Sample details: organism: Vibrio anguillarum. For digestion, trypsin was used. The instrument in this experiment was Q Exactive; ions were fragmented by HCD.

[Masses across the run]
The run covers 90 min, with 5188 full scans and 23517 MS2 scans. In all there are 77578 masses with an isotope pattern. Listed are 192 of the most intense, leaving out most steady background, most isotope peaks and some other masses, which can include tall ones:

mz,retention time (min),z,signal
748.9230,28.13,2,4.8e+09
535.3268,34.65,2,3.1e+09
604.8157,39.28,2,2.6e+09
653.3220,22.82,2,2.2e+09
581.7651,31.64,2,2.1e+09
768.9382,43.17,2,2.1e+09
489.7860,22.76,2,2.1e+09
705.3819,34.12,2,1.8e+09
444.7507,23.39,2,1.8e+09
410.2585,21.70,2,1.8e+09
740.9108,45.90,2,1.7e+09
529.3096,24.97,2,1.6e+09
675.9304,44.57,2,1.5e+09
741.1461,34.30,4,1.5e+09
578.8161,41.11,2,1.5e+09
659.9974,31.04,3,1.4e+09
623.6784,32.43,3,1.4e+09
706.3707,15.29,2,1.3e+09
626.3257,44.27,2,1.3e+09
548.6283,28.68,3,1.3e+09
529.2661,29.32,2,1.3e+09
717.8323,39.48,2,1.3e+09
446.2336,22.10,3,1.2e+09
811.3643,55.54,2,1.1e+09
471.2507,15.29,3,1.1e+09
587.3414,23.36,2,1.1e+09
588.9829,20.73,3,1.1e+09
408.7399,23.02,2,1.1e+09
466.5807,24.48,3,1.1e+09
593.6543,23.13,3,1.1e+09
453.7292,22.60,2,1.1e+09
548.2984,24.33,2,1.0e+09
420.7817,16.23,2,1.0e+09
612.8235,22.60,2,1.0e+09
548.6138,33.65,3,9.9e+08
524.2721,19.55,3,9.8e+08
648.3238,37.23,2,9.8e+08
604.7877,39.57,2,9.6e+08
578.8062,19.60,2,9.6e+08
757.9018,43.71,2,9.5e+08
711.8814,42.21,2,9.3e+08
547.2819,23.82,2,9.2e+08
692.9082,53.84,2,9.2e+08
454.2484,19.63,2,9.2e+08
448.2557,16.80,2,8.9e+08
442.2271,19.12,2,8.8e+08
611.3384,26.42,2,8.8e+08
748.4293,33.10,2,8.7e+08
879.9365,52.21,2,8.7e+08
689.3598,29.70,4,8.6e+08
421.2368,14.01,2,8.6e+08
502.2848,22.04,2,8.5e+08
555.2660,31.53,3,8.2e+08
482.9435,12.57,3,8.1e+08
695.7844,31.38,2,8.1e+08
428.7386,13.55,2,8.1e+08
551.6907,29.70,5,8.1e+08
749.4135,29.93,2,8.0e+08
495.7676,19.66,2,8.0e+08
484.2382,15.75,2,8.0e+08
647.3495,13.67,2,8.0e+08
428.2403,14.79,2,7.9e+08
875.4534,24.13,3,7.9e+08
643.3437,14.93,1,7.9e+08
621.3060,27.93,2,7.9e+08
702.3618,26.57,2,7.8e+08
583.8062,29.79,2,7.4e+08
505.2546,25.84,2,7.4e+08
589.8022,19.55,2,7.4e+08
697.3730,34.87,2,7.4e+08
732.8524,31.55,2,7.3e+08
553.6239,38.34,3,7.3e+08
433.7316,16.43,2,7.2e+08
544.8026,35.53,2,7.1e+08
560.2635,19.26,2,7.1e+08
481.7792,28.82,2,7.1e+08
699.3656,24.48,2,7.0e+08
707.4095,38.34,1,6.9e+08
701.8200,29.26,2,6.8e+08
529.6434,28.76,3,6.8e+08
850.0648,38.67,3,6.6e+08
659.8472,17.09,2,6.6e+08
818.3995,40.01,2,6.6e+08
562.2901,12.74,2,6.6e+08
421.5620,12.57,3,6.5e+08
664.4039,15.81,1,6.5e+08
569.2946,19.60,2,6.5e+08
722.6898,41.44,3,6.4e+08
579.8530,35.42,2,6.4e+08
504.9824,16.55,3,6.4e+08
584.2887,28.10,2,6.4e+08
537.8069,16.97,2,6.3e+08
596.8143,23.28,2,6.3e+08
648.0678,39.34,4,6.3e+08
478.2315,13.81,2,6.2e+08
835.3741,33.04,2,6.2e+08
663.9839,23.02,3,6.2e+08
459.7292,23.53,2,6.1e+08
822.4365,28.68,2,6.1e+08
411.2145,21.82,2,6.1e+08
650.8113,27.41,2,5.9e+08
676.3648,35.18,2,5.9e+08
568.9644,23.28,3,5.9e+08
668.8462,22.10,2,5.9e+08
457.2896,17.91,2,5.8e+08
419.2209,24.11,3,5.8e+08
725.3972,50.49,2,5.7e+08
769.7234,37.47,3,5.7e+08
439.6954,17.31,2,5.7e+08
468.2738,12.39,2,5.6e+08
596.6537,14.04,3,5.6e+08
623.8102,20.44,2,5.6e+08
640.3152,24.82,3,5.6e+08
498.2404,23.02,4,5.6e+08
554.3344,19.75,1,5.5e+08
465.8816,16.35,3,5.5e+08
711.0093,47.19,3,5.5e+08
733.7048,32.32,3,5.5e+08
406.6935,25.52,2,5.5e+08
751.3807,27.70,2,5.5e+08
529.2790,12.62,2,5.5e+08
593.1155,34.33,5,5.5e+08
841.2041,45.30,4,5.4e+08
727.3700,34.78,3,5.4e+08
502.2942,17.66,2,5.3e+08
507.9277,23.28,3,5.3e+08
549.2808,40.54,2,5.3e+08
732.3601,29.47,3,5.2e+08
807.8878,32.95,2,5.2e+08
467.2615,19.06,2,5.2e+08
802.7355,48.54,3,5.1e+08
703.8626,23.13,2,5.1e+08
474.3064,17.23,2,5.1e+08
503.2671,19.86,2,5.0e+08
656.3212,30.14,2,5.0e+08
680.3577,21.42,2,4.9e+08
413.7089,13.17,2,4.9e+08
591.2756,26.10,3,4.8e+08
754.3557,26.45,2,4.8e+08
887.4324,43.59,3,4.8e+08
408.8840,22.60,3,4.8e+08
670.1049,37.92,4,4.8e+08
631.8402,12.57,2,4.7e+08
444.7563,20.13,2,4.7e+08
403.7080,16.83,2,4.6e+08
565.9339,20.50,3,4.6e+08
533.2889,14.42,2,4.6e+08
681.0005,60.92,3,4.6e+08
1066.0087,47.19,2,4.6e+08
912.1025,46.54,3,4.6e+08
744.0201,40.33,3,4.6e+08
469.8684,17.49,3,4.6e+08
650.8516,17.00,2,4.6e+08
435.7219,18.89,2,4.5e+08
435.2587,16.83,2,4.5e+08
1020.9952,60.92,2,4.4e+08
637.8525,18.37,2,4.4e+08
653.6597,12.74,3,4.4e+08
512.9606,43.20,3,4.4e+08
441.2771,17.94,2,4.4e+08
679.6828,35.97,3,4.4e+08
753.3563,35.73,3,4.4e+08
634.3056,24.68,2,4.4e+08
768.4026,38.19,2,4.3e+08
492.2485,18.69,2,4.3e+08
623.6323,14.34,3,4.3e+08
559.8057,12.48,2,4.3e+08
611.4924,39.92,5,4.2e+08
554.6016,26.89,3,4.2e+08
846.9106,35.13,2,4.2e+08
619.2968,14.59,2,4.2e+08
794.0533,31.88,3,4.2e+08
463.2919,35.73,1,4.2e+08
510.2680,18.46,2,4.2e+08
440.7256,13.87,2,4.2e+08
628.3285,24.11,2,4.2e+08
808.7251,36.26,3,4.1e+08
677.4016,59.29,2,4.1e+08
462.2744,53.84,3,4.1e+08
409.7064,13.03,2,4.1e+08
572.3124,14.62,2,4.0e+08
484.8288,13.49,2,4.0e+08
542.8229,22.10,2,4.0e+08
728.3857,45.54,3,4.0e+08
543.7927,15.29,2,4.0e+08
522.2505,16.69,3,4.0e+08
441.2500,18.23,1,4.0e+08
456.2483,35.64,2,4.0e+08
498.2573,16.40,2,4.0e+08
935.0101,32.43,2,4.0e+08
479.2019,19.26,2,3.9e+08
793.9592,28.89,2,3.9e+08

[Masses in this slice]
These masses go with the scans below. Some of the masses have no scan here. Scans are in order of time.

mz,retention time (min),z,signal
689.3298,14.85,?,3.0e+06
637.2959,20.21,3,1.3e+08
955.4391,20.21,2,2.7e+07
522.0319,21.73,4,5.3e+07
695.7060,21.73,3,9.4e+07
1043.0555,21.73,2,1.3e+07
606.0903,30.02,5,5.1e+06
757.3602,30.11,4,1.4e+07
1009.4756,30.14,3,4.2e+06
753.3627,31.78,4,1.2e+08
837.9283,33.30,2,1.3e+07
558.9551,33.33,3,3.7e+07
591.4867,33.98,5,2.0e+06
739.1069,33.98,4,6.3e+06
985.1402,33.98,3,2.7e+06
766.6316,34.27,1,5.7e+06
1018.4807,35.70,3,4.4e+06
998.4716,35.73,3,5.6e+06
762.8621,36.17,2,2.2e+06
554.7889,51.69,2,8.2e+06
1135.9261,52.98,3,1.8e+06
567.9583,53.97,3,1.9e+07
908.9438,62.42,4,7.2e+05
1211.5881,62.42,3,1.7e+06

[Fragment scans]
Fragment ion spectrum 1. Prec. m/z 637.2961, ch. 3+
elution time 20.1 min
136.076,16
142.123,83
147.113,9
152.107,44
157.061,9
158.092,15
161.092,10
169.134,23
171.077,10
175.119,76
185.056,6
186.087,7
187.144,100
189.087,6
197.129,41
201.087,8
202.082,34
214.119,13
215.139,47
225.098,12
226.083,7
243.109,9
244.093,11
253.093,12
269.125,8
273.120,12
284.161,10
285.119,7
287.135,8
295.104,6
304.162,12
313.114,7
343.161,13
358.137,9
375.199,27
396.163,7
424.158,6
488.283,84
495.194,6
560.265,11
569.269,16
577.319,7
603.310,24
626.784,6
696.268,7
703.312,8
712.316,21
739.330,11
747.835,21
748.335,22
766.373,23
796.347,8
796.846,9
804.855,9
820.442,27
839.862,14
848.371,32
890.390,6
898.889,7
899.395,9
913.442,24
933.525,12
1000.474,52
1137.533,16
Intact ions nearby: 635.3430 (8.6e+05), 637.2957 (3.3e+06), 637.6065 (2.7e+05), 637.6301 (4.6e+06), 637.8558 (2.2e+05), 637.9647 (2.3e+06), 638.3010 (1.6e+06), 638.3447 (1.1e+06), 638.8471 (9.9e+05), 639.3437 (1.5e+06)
Peak labels:
y(1) +R 175.12
y(2) +E 304.16
y(3) +A 375.20
y(4) +L 488.28
y(5) +D 603.31
y(6) +Y 766.37
y(7) +F 913.44
y(8) +S 1000.47
y(9) +H 1137.53
y(9)++ 569.27
y(10)++ +D 626.78
y(12)++ +GN 712.32
y(13)++ +A 747.84
y(14)++ +N 804.86
y(15)++ +S 848.37
y(16)++ +T 898.89
b(2) +LT 215.14
y(1)-NH3 158.09
y(2)-NH3 287.14
y(9)-H2O++ 560.27
y(12)-H2O++ 703.31
y(14)-NH3++ 796.35
y(15)-NH3++ 839.86
y(16)-NH3++ 890.39
b(2)-H2O 197.13
b(3)-H2O 284.16
a(2) 187.14
internal TS-CO 161.09
internal TS-H2O 171.08
internal NA 186.09
internal TS 189.09
internal AE 201.09
internal SN 202.08
internal HS 225.10
internal NAG 243.11
internal DH 253.09
internal SNA 273.12
internal AGND 358.14
internal GNDH 424.16
immonium Y 136.08
y(13)++ isotope 748.34
y(14)-NH3++ isotope 796.85
y(16)++ isotope 899.40
First choice: LTSNAGNDHSFYDLAER - 99%

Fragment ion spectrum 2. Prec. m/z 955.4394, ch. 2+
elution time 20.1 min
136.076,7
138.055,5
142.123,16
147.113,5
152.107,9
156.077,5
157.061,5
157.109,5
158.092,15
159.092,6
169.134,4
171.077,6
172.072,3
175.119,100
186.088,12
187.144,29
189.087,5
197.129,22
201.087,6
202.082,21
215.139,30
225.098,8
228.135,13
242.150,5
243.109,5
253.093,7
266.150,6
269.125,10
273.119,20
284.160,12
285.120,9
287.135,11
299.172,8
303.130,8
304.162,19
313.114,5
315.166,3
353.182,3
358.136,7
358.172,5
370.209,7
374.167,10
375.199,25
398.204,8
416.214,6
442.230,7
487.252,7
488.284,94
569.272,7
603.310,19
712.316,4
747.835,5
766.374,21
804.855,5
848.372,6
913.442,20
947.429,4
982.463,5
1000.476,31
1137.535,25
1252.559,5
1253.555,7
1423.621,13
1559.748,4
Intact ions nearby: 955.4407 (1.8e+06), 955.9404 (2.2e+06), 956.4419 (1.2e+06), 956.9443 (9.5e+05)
Same neutral mass as scan 1, in a different charge state and at about the same time. Recurring here: scan 1's y(7), y(8), y(9), y(9)++, y(12)++, y(13)++, y(14)++ and y(15)++.
Peak labels:
y(1) +R 175.12
y(2) +E 304.16
y(3) +A 375.20
y(4) +L 488.28
y(5) +D 603.31
y(6) +Y 766.37
y(7) +F 913.44
y(8) +S 1000.48
y(9) +H 1137.54
y(9)++ 569.27
y(10) +D 1252.56
y(12) +GN 1423.62
y(12)++ 712.32
y(13)++ +A 747.84
y(14)++ +N 804.86
y(15)++ +S 848.37
b(2) +LT 215.14
b(4) +SN 416.21
b(5) +A 487.25
y(1)-H2O 157.11
y(1)-NH3 158.09
y(2)-NH3 287.14
y(3)-NH3 358.17
y(8)-H2O 982.46
b(2)-H2O 197.13
b(3)-H2O 284.16
b(4)-H2O 398.20
a(2) 187.14
internal TS-H2O 171.08
internal GN 172.07
internal NA 186.09
internal TS 189.09
internal AE 201.09
internal SN 202.08
internal HS 225.10
internal NAG 243.11
internal DH 253.09
internal SNA 273.12
internal TSN-H2O 285.12
internal TSN 303.13
internal AGND 358.14
internal TSNA 374.17
immonium Y 136.08
y(10) isotope 1253.56
First choice: LTSNAGNDHSFYDLAER - 99%

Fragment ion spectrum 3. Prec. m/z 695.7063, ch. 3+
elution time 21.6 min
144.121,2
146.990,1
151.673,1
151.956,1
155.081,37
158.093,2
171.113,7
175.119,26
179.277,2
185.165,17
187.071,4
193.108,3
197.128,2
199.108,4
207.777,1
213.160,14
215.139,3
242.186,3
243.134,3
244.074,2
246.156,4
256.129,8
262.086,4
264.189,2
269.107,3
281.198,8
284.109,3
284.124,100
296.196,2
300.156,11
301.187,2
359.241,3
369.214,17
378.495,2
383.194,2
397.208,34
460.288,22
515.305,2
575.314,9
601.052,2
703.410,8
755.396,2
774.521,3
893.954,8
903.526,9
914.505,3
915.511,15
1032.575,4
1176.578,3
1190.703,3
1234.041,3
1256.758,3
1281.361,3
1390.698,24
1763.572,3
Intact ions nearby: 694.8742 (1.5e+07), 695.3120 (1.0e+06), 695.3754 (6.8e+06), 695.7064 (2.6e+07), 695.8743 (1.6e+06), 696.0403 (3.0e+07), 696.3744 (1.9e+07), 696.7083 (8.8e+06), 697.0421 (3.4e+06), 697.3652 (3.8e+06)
Peak labels:
y(1) +R 175.12
y(2) +A 246.16
y(3) +I 359.24
y(4) +T 460.29
y(5) +D 575.31
y(6) +K 703.41
y(8) +SL 903.53
y(9) +E 1032.58
y(12) +PTC[Carbamidomethyl] 1390.70
y(16)++ 893.95
b(2) +GL 171.11
y(1)-NH3 158.09
b(3)-H2O 281.20
internal PGE 284.12
internal GEL 300.16
internal PGEL 397.21
First choice: GLKPGELPTC[Carbamidomethyl]ESLKDTIAR - 99%

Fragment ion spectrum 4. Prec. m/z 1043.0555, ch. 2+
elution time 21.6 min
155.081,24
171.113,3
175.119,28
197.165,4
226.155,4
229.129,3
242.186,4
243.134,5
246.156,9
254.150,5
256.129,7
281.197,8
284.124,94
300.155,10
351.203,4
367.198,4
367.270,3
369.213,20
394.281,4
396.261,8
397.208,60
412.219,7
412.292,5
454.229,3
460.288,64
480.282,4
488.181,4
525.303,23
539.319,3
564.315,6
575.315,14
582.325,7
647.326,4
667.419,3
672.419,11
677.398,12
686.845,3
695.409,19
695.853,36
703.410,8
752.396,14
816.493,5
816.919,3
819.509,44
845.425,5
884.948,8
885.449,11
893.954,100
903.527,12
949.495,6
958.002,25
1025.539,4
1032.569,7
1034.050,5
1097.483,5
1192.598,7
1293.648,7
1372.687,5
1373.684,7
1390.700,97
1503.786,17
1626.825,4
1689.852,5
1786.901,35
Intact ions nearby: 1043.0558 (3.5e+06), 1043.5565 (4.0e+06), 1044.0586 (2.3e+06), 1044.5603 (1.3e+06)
Same neutral mass as scan 3, at another charge and at about the same time. Shared peaks include that scan's y(2), y(4), y(5), y(6), y(8), y(9), y(12) and y(16)++.
Peak labels:
y(1) +R 175.12
y(2) +A 246.16
y(4) +TI 460.29
y(5) +D 575.32
y(6) +K 703.41
y(7) +L 816.49
y(8) +S 903.53
y(9) +E 1032.57
y(10) +C[Carbamidomethyl] 1192.60
y(11) +T 1293.65
y(11)++ 647.33
y(12) +P 1390.70
y(12)++ 695.85
y(13) +L 1503.79
y(13)++ 752.40
y(14)++ +E 816.92
y(15) +G 1689.85
y(15)++ 845.43
y(16) +P 1786.90
y(16)++ 893.95
y(17)++ +K 958.00
b(2) +GL 171.11
b(4) +KP 396.26
b(6) +GE 582.33
b(7) +L 695.41
y(2)-NH3 229.13
y(12)-H2O 1372.69
y(12)-NH3 1373.68
y(12)-H2O++ 686.85
y(16)-H2O++ 884.95
y(16)-NH3++ 885.45
y(17)-NH3++ 949.50
b(3)-H2O 281.20
b(6)-H2O 564.32
b(7)-H2O 677.40
a(7) 667.42
precursor-H2O++ 1034.05
internal PG 155.08
internal KP 226.16
internal LK 242.19
internal EL 243.13
internal PGE 284.12
internal GEL 300.16
internal PGEL 397.21
internal KPGE 412.22
internal PTC[Carbamidomethyl]E 488.18
First choice: GLKPGELPTC[Carbamidomethyl]ESLKDTIAR - 99%

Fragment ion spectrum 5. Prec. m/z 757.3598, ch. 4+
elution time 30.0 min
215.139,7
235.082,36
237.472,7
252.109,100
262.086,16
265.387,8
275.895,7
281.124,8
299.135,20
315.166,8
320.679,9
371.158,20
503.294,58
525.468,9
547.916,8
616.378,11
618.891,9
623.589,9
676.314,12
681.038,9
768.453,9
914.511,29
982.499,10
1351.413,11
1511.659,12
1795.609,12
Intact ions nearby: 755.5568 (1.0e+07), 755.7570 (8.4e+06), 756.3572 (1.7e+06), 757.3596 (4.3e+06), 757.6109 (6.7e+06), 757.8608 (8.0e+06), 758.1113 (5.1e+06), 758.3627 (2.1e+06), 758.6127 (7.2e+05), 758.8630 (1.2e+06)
Peak labels:
y(5) 503.29
y(6) +L 616.38
y(9) +PSN 914.51
b(2) +HN 252.11
b(2)-NH3 235.08
b(3)-H2O 371.16
internal LT 215.14
internal TC[Carbamidomethyl] 262.09
internal PSN-H2O 281.12
internal PSN 299.14
internal SNL 315.17
First choice: HNHGFM[Oxidation]WNEHLGYVLTC[Carbamidomethyl]PSNLGTGLR - 60%

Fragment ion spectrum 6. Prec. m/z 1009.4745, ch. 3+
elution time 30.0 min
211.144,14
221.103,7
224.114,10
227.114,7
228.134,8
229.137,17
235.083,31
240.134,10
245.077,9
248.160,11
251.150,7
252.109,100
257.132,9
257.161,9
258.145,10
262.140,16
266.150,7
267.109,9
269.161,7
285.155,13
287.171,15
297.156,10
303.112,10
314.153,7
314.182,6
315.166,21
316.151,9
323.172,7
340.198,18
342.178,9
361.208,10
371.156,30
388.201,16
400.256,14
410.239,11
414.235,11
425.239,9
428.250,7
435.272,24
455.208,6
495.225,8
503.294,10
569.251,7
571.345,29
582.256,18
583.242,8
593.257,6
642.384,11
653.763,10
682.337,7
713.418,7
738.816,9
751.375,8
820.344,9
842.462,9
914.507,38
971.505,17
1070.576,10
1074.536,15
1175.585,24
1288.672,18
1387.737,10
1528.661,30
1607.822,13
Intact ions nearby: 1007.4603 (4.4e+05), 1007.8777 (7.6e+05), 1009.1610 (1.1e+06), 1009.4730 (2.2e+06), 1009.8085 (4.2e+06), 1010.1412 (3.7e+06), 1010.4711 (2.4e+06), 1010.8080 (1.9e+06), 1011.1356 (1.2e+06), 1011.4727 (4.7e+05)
Peak labels:
y(5) 503.29
y(9) 914.51
y(10) +C[Carbamidomethyl] 1074.54
y(11) +T 1175.59
y(12) +L 1288.67
y(13) +V 1387.74
y(15) +GY 1607.82
b(2) +HN 252.11
b(5) +HGF 593.26
b(10)++ 653.76
b(12)++ +LG 738.82
b(13)++ +Y 820.34
b(2)-NH3 235.08
b(3)-H2O 371.16
a(2) 224.11
internal NLG 285.16
internal SNL-H2O 297.16
internal SNL 315.17
First choice: HNHGFM[Oxidation]WNEHLGYVLTC[Carbamidomethyl]PSNLGTGLR - 90%

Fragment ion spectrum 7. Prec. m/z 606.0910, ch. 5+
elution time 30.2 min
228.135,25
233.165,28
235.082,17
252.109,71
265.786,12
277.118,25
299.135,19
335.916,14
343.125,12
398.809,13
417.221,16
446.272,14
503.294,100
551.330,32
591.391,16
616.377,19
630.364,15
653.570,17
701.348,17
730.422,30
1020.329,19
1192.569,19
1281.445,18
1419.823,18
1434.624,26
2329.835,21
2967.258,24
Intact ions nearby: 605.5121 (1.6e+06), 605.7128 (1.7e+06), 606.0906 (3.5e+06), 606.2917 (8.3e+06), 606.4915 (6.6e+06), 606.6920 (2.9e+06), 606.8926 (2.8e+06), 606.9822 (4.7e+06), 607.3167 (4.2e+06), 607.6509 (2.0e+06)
Peak labels:
y(4) 446.27
y(5) +G 503.29
y(6) +L 616.38
y(7) +N 730.42
b(2) +HN 252.11
b(2)-NH3 235.08
internal PSN 299.14
First choice: HNHGFM[Oxidation]WNEHLGYVLTC[Carbamidomethyl]PSNLGTGLR - 60%

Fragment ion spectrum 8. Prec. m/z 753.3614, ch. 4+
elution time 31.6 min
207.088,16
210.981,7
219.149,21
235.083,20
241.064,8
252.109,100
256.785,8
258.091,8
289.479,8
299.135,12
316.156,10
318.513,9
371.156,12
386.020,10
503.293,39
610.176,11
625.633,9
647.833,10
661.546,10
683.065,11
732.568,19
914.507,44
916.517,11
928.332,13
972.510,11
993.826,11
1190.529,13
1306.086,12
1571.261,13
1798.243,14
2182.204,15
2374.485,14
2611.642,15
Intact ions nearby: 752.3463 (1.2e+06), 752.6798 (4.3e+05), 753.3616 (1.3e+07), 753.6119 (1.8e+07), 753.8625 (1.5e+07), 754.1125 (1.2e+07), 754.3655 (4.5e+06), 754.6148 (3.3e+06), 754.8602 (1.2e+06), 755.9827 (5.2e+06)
Against scan 6, this peptide measures about 15.99 Da lighter. The peaks in common include that scan's b(2), y(5) and y(9).
Peak labels:
y(5) 503.29
y(9) 914.51
b(2) +HN 252.11
b(2)-NH3 235.08
b(3)-H2O 371.16
internal PSN 299.14
First choice: HNHGFMWNEHLGYVLTC[Carbamidomethyl]PSNLGTGLR - 60%

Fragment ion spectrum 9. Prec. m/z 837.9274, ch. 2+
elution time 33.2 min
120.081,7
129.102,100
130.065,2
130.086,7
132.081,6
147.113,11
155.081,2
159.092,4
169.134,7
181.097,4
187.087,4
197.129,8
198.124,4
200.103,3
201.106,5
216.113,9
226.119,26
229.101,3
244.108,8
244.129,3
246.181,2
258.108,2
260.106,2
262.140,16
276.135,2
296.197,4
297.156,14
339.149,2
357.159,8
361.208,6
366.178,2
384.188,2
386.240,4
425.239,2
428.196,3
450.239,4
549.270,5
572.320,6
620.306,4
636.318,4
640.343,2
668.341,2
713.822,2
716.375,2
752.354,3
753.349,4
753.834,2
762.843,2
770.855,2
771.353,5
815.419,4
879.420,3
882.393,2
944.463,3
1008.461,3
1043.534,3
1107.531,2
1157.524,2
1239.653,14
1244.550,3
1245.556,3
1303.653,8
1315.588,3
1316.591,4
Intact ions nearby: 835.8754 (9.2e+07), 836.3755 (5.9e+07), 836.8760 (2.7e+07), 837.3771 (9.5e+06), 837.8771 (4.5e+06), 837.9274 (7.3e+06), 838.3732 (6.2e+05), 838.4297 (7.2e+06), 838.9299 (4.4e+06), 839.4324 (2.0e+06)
Peak labels:
y(1) +K 147.11
y(2) +V 246.18
y(4) +GM[Oxidation] 450.24
y(5) +W 636.32
y(7) +GW 879.42
y(8) +E 1008.46
y(9) +V 1107.53
y(11) +PV 1303.65
y(12)++ +K 716.38
b(2) +GW 244.11
y(1)-H2O 129.10
y(1)-NH3 130.09
y(4)-CH4SO 386.24
y(5)-CH4SO 572.32
y(7)-CH4SO 815.42
y(8)-CH4SO 944.46
y(9)-CH4SO 1043.53
y(11)-CH4SO 1239.65
a(2) 216.11
immonium W 159.09
First choice: GWKPVVEGWWGM[Oxidation]VK - 99%

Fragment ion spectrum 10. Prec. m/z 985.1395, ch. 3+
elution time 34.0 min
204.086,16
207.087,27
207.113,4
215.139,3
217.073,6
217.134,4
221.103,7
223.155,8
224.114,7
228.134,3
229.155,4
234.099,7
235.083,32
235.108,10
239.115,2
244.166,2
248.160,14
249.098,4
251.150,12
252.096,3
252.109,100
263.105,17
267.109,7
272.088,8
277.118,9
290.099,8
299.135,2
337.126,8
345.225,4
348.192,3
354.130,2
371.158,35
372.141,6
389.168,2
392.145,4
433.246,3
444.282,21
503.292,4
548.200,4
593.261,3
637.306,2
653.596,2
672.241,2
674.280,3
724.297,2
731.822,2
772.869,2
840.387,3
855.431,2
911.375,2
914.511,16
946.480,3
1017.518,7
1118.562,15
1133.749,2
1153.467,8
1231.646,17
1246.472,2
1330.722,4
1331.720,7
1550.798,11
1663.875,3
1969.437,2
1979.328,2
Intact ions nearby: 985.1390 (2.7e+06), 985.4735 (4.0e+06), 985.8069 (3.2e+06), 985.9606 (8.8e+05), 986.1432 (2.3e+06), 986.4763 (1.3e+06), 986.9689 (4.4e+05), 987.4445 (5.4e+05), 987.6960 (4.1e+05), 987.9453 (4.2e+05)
Against scan 6, the neutral mass is about 73.01 Da lighter. The peaks in common include that scan's b(2), b(5), y(5) and y(9).
Peak labels:
y(3) +GLR 345.23
y(5) +GT 503.29
y(9) 914.51
y(10) +C 1017.52
y(11) +T 1118.56
y(12) +L 1231.65
y(13) +V 1330.72
y(15) +GY 1550.80
y(16) +L 1663.88
b(2) +HN 252.11
b(3) +H 389.17
b(5) +GF 593.26
b(6) +M 724.30
b(9) +WNE 1153.47
b(2)-H2O 234.10
b(2)-NH3 235.08
b(3)-H2O 371.16
b(3)-NH3 372.14
a(2) 224.11
internal LT 215.14
internal HL-CO 223.16
internal NL 228.13
internal EH-CO 239.12
internal EH-H2O 249.10
internal HL 251.15
internal EH 267.11
internal PSN 299.14
internal LGYV 433.25
First choice: HNHGFMWNEHLGYVLTCPSNLGTGLR - 99%

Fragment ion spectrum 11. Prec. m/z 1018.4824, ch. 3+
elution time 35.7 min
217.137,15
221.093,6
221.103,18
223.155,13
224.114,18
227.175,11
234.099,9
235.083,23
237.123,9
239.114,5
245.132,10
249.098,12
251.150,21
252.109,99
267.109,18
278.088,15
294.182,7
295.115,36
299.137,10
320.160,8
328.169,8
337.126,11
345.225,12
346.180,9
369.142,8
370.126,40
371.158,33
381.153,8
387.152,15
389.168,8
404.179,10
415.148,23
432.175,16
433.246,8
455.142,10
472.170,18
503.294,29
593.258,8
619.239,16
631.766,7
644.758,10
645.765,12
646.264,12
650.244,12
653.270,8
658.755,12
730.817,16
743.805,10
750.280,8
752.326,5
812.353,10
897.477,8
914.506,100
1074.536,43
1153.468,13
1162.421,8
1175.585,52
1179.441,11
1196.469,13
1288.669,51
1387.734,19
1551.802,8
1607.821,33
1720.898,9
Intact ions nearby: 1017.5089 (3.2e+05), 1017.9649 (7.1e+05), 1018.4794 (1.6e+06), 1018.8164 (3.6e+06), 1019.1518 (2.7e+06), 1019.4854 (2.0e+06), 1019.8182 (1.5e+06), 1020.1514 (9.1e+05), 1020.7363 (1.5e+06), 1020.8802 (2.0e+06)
Peak labels:
y(3) +GLR 345.23
y(5) +GT 503.29
y(9) 914.51
y(10) +C[Carbamidomethyl] 1074.54
y(11) +T 1175.59
y(12) +L 1288.67
y(13) +V 1387.73
y(15) +GY 1607.82
y(16) +L 1720.90
b(2) +[Carbamyl]-HN 295.12
b(3) +H 432.18
b(9) 1196.47
b(12)++ +HLG 752.33
y(9)-NH3 897.48
b(2)-NH3 278.09
b(3)-NH3 415.15
b(4)-NH3 472.17
b(5)-NH3 619.24
b(6)-NH3 750.28
b(9)-NH3 1179.44
b(10)-NH3++ 658.76
b(12)-NH3++ 743.81
a(3) 404.18
internal GY 221.09
internal HL-CO 223.16
internal NH-CO 224.11
internal EH-CO 239.11
internal EH-H2O 249.10
internal HL 251.15
internal NH 252.11
internal EH 267.11
internal PSN 299.14
internal GYV 320.16
internal NEH 381.15
internal LGYV 433.25
First choice: [Carbamyl]-HNHGFMWNEHLGYVLTC[Carbamidomethyl]PSNLGTGLR - 25%

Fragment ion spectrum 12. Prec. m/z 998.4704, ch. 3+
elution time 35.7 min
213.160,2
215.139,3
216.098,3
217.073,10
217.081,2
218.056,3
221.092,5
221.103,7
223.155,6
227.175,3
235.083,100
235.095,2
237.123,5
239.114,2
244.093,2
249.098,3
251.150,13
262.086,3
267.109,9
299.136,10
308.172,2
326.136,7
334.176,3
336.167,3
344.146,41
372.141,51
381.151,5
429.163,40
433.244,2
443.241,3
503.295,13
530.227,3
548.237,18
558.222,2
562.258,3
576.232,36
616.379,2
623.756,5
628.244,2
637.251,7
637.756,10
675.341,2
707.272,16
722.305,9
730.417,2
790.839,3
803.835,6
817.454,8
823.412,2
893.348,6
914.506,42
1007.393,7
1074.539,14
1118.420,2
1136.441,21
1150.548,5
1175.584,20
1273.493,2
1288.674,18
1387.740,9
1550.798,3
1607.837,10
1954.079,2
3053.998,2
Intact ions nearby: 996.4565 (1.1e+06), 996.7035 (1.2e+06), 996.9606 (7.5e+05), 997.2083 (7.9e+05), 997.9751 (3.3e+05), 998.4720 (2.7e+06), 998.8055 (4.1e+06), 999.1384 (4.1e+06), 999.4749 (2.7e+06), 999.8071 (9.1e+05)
Compared with scan 10, this peptide measures about 39.99 Da heavier. The peaks in common include scan 10's y(5) and y(9). Moved by the same mass: that scan's b(3) to 429.16 (b(4) here).
Peak labels:
y(5) 503.30
y(6) +L 616.38
y(7) +N 730.42
y(8) +S 817.45
y(9) +P 914.51
y(10) +C[Carbamidomethyl] 1074.54
y(11) +T 1175.58
y(12) +L 1288.67
y(13) +V 1387.74
y(14) +Y 1550.80
y(15) +G 1607.84
b(2) +HN[Ammonia-loss] 235.08
b(3) +H 372.14
b(4) +G 429.16
b(5) +F 576.23
b(6) +M 707.27
b(7) +W 893.35
b(8) +N 1007.39
b(9) +E 1136.44
b(10) +H 1273.49
b(10)++ 637.25
b(12)++ +LG 722.31
b(13)++ +Y 803.84
b(2)-H2O 217.07
b(2)-NH3 218.06
b(5)-H2O 558.22
b(9)-H2O 1118.42
b(10)-H2O++ 628.24
a(3) 344.15
a(5) 548.24
internal VL 213.16
internal LT 215.14
internal GTG 216.10
internal GY 221.09
internal HL-CO 223.16
internal EH-CO 239.11
internal NE 244.09
internal EH-H2O 249.10
internal HL 251.15
internal TC[Carbamidomethyl] 262.09
internal EH 267.11
internal PSN 299.14
internal HLG 308.17
internal LGY 334.18
internal NEH 381.15
internal LGYV 433.24
b(10)++ isotope 637.76
First choice: HN[Ammonia-loss]HGFMWNEHLGYVLTC[Carbamidomethyl]PSNLGTGLR - 75%

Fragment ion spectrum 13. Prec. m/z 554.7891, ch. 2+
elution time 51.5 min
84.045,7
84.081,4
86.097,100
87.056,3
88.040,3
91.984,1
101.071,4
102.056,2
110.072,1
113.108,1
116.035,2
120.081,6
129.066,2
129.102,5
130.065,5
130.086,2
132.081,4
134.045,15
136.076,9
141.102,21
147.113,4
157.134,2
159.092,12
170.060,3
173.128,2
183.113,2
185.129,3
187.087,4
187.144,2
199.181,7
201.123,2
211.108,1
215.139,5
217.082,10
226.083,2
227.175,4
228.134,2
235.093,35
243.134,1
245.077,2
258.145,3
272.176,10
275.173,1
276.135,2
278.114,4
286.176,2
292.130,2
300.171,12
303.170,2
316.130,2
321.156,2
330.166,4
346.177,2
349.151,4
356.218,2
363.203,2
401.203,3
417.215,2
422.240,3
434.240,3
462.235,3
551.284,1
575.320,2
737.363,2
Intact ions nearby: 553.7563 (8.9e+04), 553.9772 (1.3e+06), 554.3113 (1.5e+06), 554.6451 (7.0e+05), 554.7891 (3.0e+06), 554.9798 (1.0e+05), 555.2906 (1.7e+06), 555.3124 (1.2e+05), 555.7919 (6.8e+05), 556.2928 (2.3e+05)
Peak labels:
y(1) +D 134.05
y(2) +T 235.09
b(2) +IW 300.17
y(1)-H2O 116.04
y(2)-H2O 217.08
y(3)-H2O 330.17
y(4)-H2O 401.20
a(2) 272.18
internal AL-CO 157.13
internal AL 185.13
internal LT-CO 187.14
internal LT 215.14
internal LGG 228.13
internal GGY 278.11
internal ALT 286.18
internal GYA 292.13
internal GGYA 349.15
immonium L/I 86.10
immonium D 88.04
immonium Y 136.08
immonium W 159.09
First choice: IWLGGYALTD - 25%

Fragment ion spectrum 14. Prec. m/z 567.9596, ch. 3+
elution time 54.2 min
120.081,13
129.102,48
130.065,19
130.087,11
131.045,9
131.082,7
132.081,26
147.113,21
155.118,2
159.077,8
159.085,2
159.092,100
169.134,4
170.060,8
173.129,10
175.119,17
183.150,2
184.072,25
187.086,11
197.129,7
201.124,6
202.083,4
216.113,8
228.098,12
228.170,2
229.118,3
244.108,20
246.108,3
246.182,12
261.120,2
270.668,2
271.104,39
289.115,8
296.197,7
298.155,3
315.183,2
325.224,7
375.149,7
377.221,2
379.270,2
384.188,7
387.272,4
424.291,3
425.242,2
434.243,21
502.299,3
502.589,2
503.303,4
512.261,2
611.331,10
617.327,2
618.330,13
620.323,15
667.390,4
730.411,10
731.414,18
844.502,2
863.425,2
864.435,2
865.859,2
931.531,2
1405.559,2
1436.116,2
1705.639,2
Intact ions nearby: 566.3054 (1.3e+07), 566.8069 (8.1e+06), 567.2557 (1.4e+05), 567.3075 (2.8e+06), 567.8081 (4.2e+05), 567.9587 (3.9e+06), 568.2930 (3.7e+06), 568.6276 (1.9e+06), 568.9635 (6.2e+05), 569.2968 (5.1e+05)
Peak labels:
y(1) +K 147.11
y(2) +V 246.18
y(3) +M 377.22
y(4) +G 434.24
y(5) +W 620.32
y(7) +GW 863.43
b(4) 512.26
b(5) +V 611.33
y(1)-H2O 129.10
y(1)-NH3 130.09
y(2)-H2O 228.17
internal PVV 296.20
internal KPV 325.22
internal WGM 375.15
internal KPVV 424.29
internal PVVE 425.24
immonium W 159.09
y(7) isotope 864.44
First choice: [Carbamyl]-GWKPVVEGWWGMVK - 70%

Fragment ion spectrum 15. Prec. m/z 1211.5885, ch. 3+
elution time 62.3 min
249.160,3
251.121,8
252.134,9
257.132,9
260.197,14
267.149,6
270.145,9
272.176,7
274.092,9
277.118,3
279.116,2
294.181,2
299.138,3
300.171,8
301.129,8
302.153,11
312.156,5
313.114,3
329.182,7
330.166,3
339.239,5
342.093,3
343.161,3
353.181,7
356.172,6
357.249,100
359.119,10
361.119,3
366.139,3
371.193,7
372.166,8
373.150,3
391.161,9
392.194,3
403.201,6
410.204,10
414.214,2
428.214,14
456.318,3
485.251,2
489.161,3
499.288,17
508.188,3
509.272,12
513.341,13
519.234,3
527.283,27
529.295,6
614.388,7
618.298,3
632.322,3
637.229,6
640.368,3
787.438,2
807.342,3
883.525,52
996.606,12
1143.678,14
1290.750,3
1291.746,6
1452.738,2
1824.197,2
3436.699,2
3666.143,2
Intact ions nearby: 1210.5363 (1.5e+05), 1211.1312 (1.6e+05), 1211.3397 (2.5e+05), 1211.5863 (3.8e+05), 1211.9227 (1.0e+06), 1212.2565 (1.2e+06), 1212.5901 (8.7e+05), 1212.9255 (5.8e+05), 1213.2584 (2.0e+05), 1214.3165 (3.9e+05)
Peak labels:
y(2) +LK 260.20
y(3) +P 357.25
y(4) +V 456.32
y(5) +G 513.34
y(6) +T 614.39
y(9) +PTA 883.53
y(10) +L 996.61
y(11) +F 1143.68
y(12) +F 1290.75
b(3) +GLM 302.15
b(4) +T 403.20
b(6) +NT 618.30
y(3)-H2O 339.24
internal FM-CO 251.12
internal PTA-H2O 252.13
internal PTA 270.15
internal EF 277.12
internal FM 279.12
internal HY 301.13
internal ATGV 329.18
internal NEV 343.16
internal FAH 356.17
internal DNE 359.12
internal MDN 361.12
internal PTAT 371.19
internal AHY 372.17
internal NEF-H2O 373.15
internal NEF 391.16
internal HYI 414.21
internal PTATG 428.21
internal AHYI 485.25
internal FMDN 508.19
internal FAHY 519.23
internal PTATGV 527.28
First choice: GLMTNTDNEVFAHYIFMDNEFFLPTATGVPLK - 90%

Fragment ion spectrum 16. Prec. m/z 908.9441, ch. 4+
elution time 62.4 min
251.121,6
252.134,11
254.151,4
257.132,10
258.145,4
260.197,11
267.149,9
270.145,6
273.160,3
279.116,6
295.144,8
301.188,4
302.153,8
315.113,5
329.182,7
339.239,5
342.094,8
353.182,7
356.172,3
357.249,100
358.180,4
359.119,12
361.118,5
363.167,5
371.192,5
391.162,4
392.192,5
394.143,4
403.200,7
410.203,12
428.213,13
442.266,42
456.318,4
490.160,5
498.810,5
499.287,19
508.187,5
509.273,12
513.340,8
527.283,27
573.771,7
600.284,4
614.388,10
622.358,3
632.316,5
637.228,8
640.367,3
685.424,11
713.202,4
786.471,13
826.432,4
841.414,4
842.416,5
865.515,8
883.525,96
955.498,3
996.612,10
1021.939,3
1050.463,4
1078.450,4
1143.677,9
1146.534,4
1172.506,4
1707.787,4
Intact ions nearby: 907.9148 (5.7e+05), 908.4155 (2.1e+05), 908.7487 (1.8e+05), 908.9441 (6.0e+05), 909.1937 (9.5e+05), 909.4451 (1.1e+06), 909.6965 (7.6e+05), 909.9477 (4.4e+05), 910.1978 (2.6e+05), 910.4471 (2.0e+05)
Same neutral mass as scan 15, in a different charge state and at about the same time. Shared peaks include scan 15's y(2), y(3), y(4), y(5), y(6), y(9), y(10) and y(11).
Peak labels:
y(2) +LK 260.20
y(3) +P 357.25
y(4) +V 456.32
y(5) +G 513.34
y(6) +T 614.39
y(7) +A 685.42
y(8) +T 786.47
y(9) +P 883.53
y(9)++ 442.27
y(10) +L 996.61
y(10)++ 498.81
y(11) +F 1143.68
b(3) +GLM 302.15
b(4) +T 403.20
b(18)++ 1050.46
y(3)-H2O 339.24
y(9)-H2O 865.52
b(6)-H2O 600.28
internal FM-CO 251.12
internal PTA-H2O 252.13
internal GVP 254.15
internal TGV 258.15
internal FF-CO 267.15
internal PTA 270.15
internal FM 279.12
internal FF 295.14
internal ATGV 329.18
internal FAH 356.17
internal DNE 359.12
internal MDN 361.12
internal PTAT 371.19
internal NEF 391.16
internal FMD 394.14
internal PTATG 428.21
internal MDNE 490.16
internal FMDN 508.19
internal PTATGV 527.28
First choice: GLMTNTDNEVFAHYIFMDNEFFLPTATGVPLK - 90%

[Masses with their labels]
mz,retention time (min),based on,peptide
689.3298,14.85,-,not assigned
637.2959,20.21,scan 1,LTSNAGNDHSFYDLAER
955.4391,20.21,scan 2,LTSNAGNDHSFYDLAER
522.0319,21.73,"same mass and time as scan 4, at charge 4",GLKPGELPTC[Carbamidomethyl]ESLKDTIAR
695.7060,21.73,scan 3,GLKPGELPTC[Carbamidomethyl]ESLKDTIAR
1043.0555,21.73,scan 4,GLKPGELPTC[Carbamidomethyl]ESLKDTIAR
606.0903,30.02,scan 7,HNHGFM[Oxidation]WNEHLGYVLTC[Carbamidomethyl]PSNLGTGLR (uncertain)
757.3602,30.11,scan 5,HNHGFM[Oxidation]WNEHLGYVLTC[Carbamidomethyl]PSNLGTGLR (uncertain)
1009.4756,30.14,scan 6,HNHGFM[Oxidation]WNEHLGYVLTC[Carbamidomethyl]PSNLGTGLR
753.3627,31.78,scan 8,HNHGFMWNEHLGYVLTC[Carbamidomethyl]PSNLGTGLR (uncertain)
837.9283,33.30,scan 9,GWKPVVEGWWGM[Oxidation]VK
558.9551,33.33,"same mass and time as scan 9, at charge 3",GWKPVVEGWWGM[Oxidation]VK
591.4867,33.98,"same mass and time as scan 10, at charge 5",HNHGFMWNEHLGYVLTCPSNLGTGLR
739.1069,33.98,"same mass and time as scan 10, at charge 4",HNHGFMWNEHLGYVLTCPSNLGTGLR
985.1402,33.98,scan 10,HNHGFMWNEHLGYVLTCPSNLGTGLR
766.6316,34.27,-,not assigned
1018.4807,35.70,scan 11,[Carbamyl]-HNHGFMWNEHLGYVLTC[Carbamidomethyl]PSNLGTGLR (only a guess)
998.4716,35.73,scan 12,HN[Ammonia-loss]HGFMWNEHLGYVLTC[Carbamidomethyl]PSNLGTGLR (uncertain)
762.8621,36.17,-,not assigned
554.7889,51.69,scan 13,IWLGGYALTD (only a guess)
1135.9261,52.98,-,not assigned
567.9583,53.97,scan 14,[Carbamyl]-GWKPVVEGWWGMVK (uncertain)
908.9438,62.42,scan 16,GLMTNTDNEVFAHYIFMDNEFFLPTATGVPLK
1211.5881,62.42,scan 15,GLMTNTDNEVFAHYIFMDNEFFLPTATGVPLK